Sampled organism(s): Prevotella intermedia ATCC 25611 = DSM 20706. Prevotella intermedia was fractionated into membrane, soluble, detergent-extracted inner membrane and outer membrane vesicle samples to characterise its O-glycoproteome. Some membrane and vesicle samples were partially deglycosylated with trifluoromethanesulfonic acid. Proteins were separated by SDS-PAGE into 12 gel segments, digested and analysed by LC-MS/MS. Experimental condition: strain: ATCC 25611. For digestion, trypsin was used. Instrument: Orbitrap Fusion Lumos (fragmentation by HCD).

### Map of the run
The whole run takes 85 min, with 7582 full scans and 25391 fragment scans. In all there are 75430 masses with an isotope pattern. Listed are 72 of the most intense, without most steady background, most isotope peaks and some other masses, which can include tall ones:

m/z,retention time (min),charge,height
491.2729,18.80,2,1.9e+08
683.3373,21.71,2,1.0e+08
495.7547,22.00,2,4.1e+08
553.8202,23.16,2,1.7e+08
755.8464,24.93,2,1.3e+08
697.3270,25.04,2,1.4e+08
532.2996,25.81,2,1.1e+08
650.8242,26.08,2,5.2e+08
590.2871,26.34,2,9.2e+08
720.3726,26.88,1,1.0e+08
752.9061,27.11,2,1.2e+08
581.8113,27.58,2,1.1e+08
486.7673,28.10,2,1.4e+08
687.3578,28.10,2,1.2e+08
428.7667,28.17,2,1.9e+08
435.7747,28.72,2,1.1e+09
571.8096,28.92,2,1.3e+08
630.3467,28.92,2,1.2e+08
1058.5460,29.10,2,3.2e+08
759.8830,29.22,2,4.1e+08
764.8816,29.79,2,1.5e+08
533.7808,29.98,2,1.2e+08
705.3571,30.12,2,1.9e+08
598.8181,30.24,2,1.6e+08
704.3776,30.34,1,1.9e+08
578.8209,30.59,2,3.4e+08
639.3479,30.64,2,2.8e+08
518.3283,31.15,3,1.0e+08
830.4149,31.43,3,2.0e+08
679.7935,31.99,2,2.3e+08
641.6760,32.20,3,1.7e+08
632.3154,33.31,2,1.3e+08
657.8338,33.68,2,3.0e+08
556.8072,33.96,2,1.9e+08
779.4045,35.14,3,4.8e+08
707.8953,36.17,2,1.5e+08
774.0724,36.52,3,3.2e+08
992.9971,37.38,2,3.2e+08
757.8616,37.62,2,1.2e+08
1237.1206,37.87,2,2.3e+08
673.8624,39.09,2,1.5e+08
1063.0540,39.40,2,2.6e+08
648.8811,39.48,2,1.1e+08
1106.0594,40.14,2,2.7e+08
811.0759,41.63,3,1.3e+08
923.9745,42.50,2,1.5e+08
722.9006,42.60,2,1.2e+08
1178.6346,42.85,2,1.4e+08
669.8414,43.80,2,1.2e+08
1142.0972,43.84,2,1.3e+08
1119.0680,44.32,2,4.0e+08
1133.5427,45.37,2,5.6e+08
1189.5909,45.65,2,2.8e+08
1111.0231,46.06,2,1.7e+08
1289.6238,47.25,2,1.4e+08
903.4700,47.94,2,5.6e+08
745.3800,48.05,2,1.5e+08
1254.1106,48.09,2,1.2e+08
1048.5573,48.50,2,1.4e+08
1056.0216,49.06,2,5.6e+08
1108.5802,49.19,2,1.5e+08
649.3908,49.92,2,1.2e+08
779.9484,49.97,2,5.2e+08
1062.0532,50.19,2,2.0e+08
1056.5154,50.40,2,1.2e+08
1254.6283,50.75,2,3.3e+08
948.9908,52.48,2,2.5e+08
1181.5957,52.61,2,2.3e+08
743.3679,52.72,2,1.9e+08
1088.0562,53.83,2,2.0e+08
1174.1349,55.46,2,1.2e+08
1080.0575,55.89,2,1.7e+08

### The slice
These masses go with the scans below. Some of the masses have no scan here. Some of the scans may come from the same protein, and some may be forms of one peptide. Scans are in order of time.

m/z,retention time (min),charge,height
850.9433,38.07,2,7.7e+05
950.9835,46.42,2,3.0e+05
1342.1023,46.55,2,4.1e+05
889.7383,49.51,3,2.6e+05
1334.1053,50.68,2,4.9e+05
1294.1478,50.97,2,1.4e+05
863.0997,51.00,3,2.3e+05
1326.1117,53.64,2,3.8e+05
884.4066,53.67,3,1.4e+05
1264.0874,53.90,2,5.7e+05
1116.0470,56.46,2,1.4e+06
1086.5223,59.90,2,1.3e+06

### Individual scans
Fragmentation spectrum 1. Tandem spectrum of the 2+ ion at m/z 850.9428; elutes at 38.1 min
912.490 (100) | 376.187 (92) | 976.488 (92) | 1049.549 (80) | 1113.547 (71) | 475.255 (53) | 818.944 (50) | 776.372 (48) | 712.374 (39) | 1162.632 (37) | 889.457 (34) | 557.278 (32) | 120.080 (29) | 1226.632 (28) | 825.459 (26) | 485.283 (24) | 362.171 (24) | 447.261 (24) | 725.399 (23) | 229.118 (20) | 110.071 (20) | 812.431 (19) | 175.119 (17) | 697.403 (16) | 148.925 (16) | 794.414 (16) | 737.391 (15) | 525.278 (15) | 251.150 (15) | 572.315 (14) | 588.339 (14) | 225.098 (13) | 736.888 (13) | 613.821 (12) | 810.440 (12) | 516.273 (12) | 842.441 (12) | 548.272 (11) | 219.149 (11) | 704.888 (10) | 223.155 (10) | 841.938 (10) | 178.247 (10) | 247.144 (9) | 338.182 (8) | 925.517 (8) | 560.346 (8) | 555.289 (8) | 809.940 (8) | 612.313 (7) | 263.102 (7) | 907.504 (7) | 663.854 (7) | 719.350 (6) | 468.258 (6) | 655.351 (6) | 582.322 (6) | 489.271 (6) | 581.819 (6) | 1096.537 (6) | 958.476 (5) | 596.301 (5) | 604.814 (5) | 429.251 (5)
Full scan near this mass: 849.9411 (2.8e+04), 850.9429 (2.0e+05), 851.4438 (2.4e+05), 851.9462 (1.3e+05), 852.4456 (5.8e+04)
Plausible peptides: {"IDFVLHSIGM(ox)SPNVR": 0.99}
Identified fragments:
* 175.12 = y1
* 485.28 = y4
* 572.32 = y5
* 719.35 = y6
* 776.37 = y7
* 889.46 = y8
* 976.49 = y9
* 1113.55 = y10
* 557.28 = y10++
* 1226.63 = y11
* 613.82 = y11++
* 736.89 = y13++
* 229.12 = b2
* 376.19 = b3
* 475.26 = b4
* 588.34 = b5
* 725.40 = b6
* 812.43 = b7
* 925.52 = b8
* 468.26 = y4-NH3
* 555.29 = y5-NH3
* 655.35 = y6-CH4SO
* 712.37 = y7-CH4SO
* 825.46 = y8-CH4SO
* 912.49 = y9-CH4SO
* 958.48 = y9-H2O
* 1049.55 = y10-CH4SO
* 525.28 = y10-CH4SO++
* 548.27 = y10-H2O++
* 1162.63 = y11-CH4SO
* 581.82 = y11-CH4SO++
* 604.81 = y11-H2O++
* 704.89 = y13-CH4SO++
* 907.50 = b8-H2O
* 447.26 = a4
* 560.35 = a5
* 697.40 = a6
* 818.94 = parent-CH4SO++
* 841.94 = parent-H2O++
* 219.15 = internal FV-CO
* 223.16 = internal LH-CO
* 225.10 = internal HS
* 247.14 = internal FV
* 251.15 = internal LH
* 263.10 = internal DF
* 338.18 = internal LHS
* 362.17 = internal DFV
* 110.07 = H immonium
* 120.08 = F immonium
* 582.32 = y11-CH4SO++ iso1
* 737.39 = y13++ iso1
* 842.44 = parent-H2O++ iso1

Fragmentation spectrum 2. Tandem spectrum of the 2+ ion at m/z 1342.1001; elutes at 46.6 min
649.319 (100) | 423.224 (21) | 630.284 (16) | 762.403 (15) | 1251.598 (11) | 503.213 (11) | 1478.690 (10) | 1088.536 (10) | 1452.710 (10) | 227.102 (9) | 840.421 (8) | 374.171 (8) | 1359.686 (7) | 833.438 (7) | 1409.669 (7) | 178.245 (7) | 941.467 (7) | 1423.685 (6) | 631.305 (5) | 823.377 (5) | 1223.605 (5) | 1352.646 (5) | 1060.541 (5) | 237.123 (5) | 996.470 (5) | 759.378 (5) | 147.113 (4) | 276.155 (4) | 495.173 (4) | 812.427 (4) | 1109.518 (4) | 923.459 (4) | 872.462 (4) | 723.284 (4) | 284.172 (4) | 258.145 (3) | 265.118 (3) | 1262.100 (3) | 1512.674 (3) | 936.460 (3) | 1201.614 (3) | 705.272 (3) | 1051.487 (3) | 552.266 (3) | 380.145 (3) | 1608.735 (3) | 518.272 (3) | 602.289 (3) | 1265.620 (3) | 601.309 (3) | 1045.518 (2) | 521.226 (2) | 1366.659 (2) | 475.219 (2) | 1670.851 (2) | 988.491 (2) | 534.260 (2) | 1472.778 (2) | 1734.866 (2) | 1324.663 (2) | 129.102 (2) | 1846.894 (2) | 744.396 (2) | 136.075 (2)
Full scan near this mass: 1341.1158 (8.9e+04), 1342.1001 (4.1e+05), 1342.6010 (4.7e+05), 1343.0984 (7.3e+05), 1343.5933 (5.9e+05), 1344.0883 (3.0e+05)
Plausible peptides: {"TYDDLDYNM(ox)LGTTLDISAM(ox)SFHK": 0.90}
Identified fragments:
* 147.11 = y1
* 284.17 = y2
* 518.27 = y4
* 823.38 = y7
* 936.46 = y8
* 1051.49 = y9
* 1265.62 = y11
* 1366.66 = y12
* 1423.69 = y13
* 265.12 = b2
* 380.15 = b3
* 495.17 = b4
* 723.28 = b6
* 129.10 = y1-H2O
* 601.31 = y5-CH4SO
* 759.38 = y7-CH4SO
* 872.46 = y8-CH4SO
* 1201.61 = y11-CH4SO
* 1359.69 = y13-CH4SO
* 1472.78 = y14-CH4SO
* 705.27 = b6-H2O
* 237.12 = a2
* 136.08 = Y immonium

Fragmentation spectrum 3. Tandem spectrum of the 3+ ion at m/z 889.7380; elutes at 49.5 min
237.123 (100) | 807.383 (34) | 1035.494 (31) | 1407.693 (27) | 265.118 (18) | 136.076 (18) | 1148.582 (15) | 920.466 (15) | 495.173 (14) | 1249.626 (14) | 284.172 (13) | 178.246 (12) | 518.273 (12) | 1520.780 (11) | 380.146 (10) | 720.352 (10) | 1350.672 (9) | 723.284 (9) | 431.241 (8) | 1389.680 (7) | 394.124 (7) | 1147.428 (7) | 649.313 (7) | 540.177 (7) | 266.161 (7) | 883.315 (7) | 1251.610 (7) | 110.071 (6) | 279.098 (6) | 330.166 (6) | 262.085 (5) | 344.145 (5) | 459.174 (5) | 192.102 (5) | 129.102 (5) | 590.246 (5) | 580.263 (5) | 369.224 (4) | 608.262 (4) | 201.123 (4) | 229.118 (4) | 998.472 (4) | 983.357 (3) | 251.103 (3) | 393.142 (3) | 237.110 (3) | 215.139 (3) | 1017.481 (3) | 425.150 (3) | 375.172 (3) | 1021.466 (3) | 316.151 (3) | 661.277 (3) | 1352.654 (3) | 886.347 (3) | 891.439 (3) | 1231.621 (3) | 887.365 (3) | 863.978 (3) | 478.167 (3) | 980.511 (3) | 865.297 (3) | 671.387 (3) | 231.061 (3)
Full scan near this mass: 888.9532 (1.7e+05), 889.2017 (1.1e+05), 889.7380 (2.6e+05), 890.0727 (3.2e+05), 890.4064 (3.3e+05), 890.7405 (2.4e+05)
Against scan 2, the neutral mass is about 15.99 Da lighter. The peaks in common include that scan's b2, b3, b4, b6, y2 and y4. Shifted by that mass: scan 2's y7 to 807.38, y8 to 920.47, y9 to 1035.49, y11 to 1249.63, y12 to 1350.67.
Plausible peptides: {"TYDDLDYNM(ox)LGTTLDISAMSFHK": 0.99}
Identified fragments:
* 284.17 = y2
* 431.24 = y3
* 518.27 = y4
* 649.31 = y5
* 720.35 = y6
* 807.38 = y7
* 920.47 = y8
* 1035.49 = y9
* 1148.58 = y10
* 1249.63 = y11
* 1350.67 = y12
* 1407.69 = y13
* 1520.78 = y14
* 891.44 = y16++
* 265.12 = b2
* 380.15 = b3
* 495.17 = b4
* 608.26 = b5
* 723.28 = b6
* 886.35 = b7
* 1147.43 = b9
* 129.10 = y1-H2O
* 266.16 = y2-H2O
* 1017.48 = y9-H2O
* 1231.62 = y11-H2O
* 1389.68 = y13-H2O
* 1021.47 = y18-H2O++
* 590.25 = b5-H2O
* 983.36 = b8-NH3
* 237.12 = a2
* 580.26 = a5
* 201.12 = internal IS
* 215.14 = internal TL
* 229.12 = internal DL
* 231.06 = internal DD
* 251.10 = internal YD-CO
* 262.09 = internal NM(ox)
* 279.10 = internal YD
* 316.15 = internal DIS
* 330.17 = internal TLD
* 344.15 = internal DDL
* 375.17 = internal NM(ox)L
* 393.14 = internal DYN
* 394.12 = internal YDD
* 425.15 = internal YNM(ox)
* 459.17 = internal DDLD
* 540.18 = internal DYNM(ox)
* 110.07 = H immonium
* 136.08 = Y immonium

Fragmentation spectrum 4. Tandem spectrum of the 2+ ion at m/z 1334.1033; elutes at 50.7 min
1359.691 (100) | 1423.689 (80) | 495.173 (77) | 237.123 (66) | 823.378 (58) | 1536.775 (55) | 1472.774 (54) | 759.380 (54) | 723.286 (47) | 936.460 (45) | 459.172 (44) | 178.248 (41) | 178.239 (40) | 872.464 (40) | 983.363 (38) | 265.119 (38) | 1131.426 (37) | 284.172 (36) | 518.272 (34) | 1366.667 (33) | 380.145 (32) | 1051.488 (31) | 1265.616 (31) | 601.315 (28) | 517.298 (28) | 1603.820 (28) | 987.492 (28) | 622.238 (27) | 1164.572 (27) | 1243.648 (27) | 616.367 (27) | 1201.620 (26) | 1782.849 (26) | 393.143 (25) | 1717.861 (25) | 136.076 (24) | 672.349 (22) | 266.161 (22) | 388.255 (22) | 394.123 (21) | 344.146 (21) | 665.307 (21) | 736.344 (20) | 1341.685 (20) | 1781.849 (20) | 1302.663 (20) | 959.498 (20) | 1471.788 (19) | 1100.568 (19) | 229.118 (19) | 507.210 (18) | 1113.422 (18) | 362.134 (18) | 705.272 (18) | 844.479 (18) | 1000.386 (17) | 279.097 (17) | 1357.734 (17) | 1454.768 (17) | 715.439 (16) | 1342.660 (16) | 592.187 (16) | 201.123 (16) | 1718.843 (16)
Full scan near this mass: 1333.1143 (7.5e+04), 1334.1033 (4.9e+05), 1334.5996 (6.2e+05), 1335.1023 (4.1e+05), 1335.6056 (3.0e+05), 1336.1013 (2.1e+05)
Same neutral mass as scan 3, at another charge. A modification may sit on another residue here, which would move the fragments between the two sites. Recurring here: scan 3's b2, b3, b4, b6, y2 and y4.
Plausible peptides: {"TYDDLDYNMLGTTLDISAM(ox)SFHK": 0.99}
Identified fragments:
* 284.17 = y2
* 518.27 = y4
* 665.31 = y5
* 736.34 = y6
* 823.38 = y7
* 936.46 = y8
* 1051.49 = y9
* 1164.57 = y10
* 1265.62 = y11
* 1366.67 = y12
* 1423.69 = y13
* 1536.78 = y14
* 1781.85 = y16
* 265.12 = b2
* 380.15 = b3
* 495.17 = b4
* 723.29 = b6
* 1000.39 = b8
* 1131.43 = b9
* 266.16 = y2-H2O
* 672.35 = y6-CH4SO
* 759.38 = y7-CH4SO
* 872.46 = y8-CH4SO
* 987.49 = y9-CH4SO
* 1100.57 = y10-CH4SO
* 1201.62 = y11-CH4SO
* 1302.66 = y12-CH4SO
* 1359.69 = y13-CH4SO
* 1472.77 = y14-CH4SO
* 1603.82 = y15-CH4SO
* 1717.86 = y16-CH4SO
* 362.13 = b3-H2O
* 705.27 = b6-H2O
* 983.36 = b8-NH3
* 1113.42 = b9-H2O
* 237.12 = a2
* 201.12 = internal IS
* 229.12 = internal DL
* 279.10 = internal YD
* 344.15 = internal DDL
* 393.14 = internal DYN
* 394.12 = internal YDD
* 459.17 = internal DDLD
* 507.21 = internal YDDL
* 136.08 = Y immonium
* 1782.85 = y16 iso1

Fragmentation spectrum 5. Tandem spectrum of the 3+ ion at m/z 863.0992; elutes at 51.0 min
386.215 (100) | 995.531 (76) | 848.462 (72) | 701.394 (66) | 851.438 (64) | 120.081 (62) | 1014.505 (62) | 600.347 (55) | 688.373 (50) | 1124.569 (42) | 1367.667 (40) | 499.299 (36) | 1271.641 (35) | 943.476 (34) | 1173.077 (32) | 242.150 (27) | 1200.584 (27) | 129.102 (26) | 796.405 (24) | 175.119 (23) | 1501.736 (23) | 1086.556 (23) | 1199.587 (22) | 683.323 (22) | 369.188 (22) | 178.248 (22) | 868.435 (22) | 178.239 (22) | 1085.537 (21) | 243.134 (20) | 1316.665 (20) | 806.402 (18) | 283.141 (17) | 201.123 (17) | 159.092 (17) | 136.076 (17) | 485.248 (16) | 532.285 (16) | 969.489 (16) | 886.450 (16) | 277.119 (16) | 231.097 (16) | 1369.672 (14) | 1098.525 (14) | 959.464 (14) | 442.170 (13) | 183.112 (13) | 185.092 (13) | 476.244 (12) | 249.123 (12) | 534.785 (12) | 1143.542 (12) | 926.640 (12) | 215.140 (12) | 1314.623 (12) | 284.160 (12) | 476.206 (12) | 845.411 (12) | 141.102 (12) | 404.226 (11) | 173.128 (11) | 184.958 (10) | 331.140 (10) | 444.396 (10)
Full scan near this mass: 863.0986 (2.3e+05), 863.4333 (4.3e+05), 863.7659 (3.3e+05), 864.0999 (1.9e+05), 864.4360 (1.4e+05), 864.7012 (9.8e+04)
Plausible peptides: {"EVKEETGLTVTEFEFFTTLPNR": 0.99}
Identified fragments:
* 175.12 = y1
* 386.22 = y3
* 499.30 = y4
* 600.35 = y5
* 701.39 = y6
* 848.46 = y7
* 995.53 = y8
* 1124.57 = y9
* 1271.64 = y10
* 1501.74 = y12
* 886.45 = b8
* 1316.67 = b12
* 369.19 = y3-NH3
* 868.44 = b8-H2O
* 969.49 = b9-H2O
* 485.25 = b9-H2O++
* 534.79 = b10-H2O++
* 201.12 = a2
* 215.14 = internal LT
* 231.10 = internal ET
* 249.12 = internal FT
* 277.12 = internal EF
* 120.08 = F immonium

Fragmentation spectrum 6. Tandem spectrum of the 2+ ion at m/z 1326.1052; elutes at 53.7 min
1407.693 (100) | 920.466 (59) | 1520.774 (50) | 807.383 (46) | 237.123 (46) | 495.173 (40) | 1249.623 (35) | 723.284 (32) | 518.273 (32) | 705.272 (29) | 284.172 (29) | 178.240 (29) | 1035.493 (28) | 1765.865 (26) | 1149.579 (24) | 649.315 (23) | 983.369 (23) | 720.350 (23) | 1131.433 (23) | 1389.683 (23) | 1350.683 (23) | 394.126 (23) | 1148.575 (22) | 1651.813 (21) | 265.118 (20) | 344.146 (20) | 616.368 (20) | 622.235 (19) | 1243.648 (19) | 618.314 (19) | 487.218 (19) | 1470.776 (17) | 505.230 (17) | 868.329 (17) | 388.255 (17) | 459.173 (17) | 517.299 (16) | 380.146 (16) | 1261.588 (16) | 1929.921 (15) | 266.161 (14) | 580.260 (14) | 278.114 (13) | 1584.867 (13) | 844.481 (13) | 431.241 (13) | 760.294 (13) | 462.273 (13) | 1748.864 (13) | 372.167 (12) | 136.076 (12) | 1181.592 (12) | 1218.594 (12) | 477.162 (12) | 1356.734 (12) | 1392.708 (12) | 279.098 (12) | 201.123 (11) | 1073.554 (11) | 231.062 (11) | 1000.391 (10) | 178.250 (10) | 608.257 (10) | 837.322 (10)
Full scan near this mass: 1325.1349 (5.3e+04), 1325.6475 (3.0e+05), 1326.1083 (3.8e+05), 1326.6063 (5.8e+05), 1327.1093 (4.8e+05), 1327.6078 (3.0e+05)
Against scan 4, this peptide measures about 16.00 Da lighter. Recurring here: scan 4's b2, b3, b4, b6, b8, b9, y2 and y4. Shifted by that mass: that scan's y5 to 649.32, y6 to 720.35, y7 to 807.38, y8 to 920.47, y9 to 1035.49.
Plausible peptides: {"TYDDLDYNMLGTTLDISAMSFHK": 0.99}
Identified fragments:
* 284.17 = y2
* 431.24 = y3
* 518.27 = y4
* 649.32 = y5
* 720.35 = y6
* 807.38 = y7
* 920.47 = y8
* 1035.49 = y9
* 1148.58 = y10
* 1249.62 = y11
* 1350.68 = y12
* 1407.69 = y13
* 1520.77 = y14
* 1651.81 = y15
* 1765.87 = y16
* 265.12 = b2
* 380.15 = b3
* 495.17 = b4
* 608.26 = b5
* 723.28 = b6
* 1000.39 = b8
* 1131.43 = b9
* 266.16 = y2-H2O
* 1389.68 = y13-H2O
* 477.16 = b4-H2O
* 705.27 = b6-H2O
* 868.33 = b7-H2O
* 983.37 = b8-NH3
* 237.12 = a2
* 580.26 = a5
* 201.12 = internal IS
* 231.06 = internal DD
* 278.11 = internal YN
* 279.10 = internal YD
* 344.15 = internal DDL
* 372.17 = internal SFH
* 394.13 = internal YDD
* 459.17 = internal DDLD
* 136.08 = Y immonium
* 1149.58 = y10 iso1
Probably co-isolated: ASM(ox)PGMM(ox)DTILNLGLNDEVVEGLAK, charge 2, m/z 1325.64; its peaks: y4 388.26, y5 517.30, y6 616.37, y8 844.48, y10 1073.55, y12 1243.65, y13 1356.73, y14 1470.78

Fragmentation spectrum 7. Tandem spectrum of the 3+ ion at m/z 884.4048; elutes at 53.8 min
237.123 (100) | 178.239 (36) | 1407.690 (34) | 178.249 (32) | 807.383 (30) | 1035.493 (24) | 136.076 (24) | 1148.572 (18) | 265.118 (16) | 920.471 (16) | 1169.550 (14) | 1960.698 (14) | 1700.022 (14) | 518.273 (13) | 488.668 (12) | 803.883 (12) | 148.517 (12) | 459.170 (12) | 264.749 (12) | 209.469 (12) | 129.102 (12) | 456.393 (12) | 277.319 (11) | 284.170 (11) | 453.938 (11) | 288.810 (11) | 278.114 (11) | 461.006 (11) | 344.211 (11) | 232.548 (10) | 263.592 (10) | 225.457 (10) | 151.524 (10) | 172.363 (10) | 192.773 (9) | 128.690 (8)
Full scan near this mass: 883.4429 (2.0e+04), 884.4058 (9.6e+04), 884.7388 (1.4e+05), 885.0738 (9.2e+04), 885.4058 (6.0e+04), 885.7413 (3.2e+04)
Same neutral mass as scan 6, in a different charge state and at about the same time. Shared peaks include scan 6's b2, y2, y4, y7, y8, y9, y10 and y13.
Plausible peptides: {"TYDDLDYNMLGTTLDISAMSFHK": 0.90}
Identified fragments:
* 284.17 = y2
* 518.27 = y4
* 807.38 = y7
* 920.47 = y8
* 1035.49 = y9
* 1148.57 = y10
* 1407.69 = y13
* 265.12 = b2
* 129.10 = y1-H2O
* 237.12 = a2
* 278.11 = internal YN
* 459.17 = internal DDLD
* 136.08 = Y immonium

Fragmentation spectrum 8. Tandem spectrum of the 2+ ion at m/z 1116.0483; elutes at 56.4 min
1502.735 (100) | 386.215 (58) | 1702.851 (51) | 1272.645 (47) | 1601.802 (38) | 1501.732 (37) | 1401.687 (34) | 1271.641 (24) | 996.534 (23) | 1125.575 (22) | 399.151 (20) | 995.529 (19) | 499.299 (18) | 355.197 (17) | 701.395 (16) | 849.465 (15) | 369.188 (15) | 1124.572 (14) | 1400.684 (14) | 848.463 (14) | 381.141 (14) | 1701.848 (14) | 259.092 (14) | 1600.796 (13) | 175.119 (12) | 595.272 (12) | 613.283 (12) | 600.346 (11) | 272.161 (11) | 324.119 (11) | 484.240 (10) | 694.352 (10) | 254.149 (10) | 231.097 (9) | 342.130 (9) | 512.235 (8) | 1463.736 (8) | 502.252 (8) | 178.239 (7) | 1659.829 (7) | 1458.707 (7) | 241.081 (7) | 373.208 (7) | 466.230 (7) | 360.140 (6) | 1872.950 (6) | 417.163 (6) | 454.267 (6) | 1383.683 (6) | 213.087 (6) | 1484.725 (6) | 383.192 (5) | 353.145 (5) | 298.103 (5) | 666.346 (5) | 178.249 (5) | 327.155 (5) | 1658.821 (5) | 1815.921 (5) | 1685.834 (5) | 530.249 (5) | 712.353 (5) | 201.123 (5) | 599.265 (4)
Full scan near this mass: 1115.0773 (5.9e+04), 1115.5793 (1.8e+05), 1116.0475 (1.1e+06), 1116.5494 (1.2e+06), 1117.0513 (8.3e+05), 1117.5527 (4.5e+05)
Against scan 5, this peptide measures about 356.19 Da lighter. Recurring here: scan 5's y4, y5, y6, y7, y8, y9, y10 and y12. Shifted by that mass: that scan's b8 to 530.25 (b5 here).
Plausible peptides: {"EETGLTVTEFEFFTTLPNR": 0.99}
Identified fragments:
* 175.12 = y1
* 386.22 = y3
* 499.30 = y4
* 600.35 = y5
* 701.40 = y6
* 848.46 = y7
* 995.53 = y8
* 1124.57 = y9
* 1271.64 = y10
* 1400.68 = y11
* 1501.73 = y12
* 1600.80 = y13
* 1701.85 = y14
* 259.09 = b2
* 360.14 = b3
* 417.16 = b4
* 530.25 = b5
* 369.19 = y3-NH3
* 241.08 = b2-H2O
* 342.13 = b3-H2O
* 399.15 = b4-H2O
* 512.24 = b5-H2O
* 613.28 = b6-H2O
* 712.35 = b7-H2O
* 231.10 = a2
* 502.25 = a5
* 201.12 = internal TV
* 254.15 = internal TGL-H2O
* 272.16 = internal TGL
* 373.21 = internal TGLT
* 849.47 = y7 iso1
* 996.53 = y8 iso1

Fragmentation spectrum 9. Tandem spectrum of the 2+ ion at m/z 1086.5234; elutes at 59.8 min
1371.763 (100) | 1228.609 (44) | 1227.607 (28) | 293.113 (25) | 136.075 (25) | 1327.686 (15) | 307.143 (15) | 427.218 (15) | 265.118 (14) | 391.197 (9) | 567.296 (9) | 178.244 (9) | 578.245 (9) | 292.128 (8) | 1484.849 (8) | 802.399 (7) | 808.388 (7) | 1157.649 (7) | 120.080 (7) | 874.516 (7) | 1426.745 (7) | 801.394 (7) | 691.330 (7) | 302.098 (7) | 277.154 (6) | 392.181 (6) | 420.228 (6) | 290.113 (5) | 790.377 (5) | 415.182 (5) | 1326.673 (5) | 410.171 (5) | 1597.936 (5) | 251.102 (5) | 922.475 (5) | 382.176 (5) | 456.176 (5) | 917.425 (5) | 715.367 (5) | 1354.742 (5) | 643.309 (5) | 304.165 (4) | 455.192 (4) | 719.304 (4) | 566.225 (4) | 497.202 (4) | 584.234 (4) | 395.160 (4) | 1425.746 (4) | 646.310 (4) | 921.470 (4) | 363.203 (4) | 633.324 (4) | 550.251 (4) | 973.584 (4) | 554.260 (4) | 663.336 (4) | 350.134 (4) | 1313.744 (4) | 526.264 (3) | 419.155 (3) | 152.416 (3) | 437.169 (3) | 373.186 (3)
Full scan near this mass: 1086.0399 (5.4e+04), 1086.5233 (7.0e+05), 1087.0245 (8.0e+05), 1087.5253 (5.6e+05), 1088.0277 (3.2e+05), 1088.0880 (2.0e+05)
Plausible peptides: {"YEYSGFVVPTLDSFFIC(cam)K": 0.99}
Identified fragments:
* 307.14 = y2
* 420.23 = y3
* 567.30 = y4
* 801.39 = y6
* 1227.61 = y10
* 1326.67 = y11
* 1425.75 = y12
* 293.11 = b2
* 456.18 = b3
* 290.11 = y2-NH3
* 265.12 = a2
* 292.13 = internal SGF
* 304.17 = internal GFV
* 350.13 = internal DSF
* 382.18 = internal SFF
* 391.20 = internal SGFV
* 427.22 = internal PTLD
* 437.17 = internal EYSG
* 455.19 = internal YSGF
* 497.20 = internal DSFF
* 120.08 = F immonium
* 136.08 = Y immonium
* 1426.75 = y12 iso1

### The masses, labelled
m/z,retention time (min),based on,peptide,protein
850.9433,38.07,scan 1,IDFVLHSIGM(ox)SPNVR,Enoyl-[acyl-carrier-protein] reductase [NADH] (A0A1P8JJZ2)
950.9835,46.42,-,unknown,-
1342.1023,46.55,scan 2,TYDDLDYNM(ox)LGTTLDISAM(ox)SFHK,Enoyl-[acyl-carrier-protein] reductase [NADH] (A0A1P8JJZ2)
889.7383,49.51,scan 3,TYDDLDYNM(ox)LGTTLDISAMSFHK,Enoyl-[acyl-carrier-protein] reductase [NADH] (A0A1P8JJZ2)
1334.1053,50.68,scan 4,TYDDLDYNMLGTTLDISAM(ox)SFHK,Enoyl-[acyl-carrier-protein] reductase [NADH] (A0A1P8JJZ2)
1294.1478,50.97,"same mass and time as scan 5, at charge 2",EVKEETGLTVTEFEFFTTLPNR,NUDIX domain-containing protein (A0A2D3L757)
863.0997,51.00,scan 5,EVKEETGLTVTEFEFFTTLPNR,NUDIX domain-containing protein (A0A2D3L757)
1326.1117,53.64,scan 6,TYDDLDYNMLGTTLDISAMSFHK,Enoyl-[acyl-carrier-protein] reductase [NADH] (A0A1P8JJZ2)
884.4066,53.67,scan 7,TYDDLDYNMLGTTLDISAMSFHK,Enoyl-[acyl-carrier-protein] reductase [NADH] (A0A1P8JJZ2)
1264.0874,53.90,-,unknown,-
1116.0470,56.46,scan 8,EETGLTVTEFEFFTTLPNR,NUDIX domain-containing protein (A0A2D3L757)
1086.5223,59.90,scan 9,YEYSGFVVPTLDSFFIC(cam)K,NUDIX domain-containing protein (A0A2D3L757)

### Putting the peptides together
- Scans 1, 2, 3, 4, 6 and 7: 2 peptides of Enoyl-[acyl-carrier-protein] reductase [NADH] (CLI71_03155, A0A1P8JJZ2). These scans cover residues 88-102 and 106-128 of its 286 residues.
- Scans 5, 8 and 9: 3 peptides of NUDIX domain-containing protein (CTM62_06585, A0A2D3L757). These scans cover residues 88-127 of its 174 residues.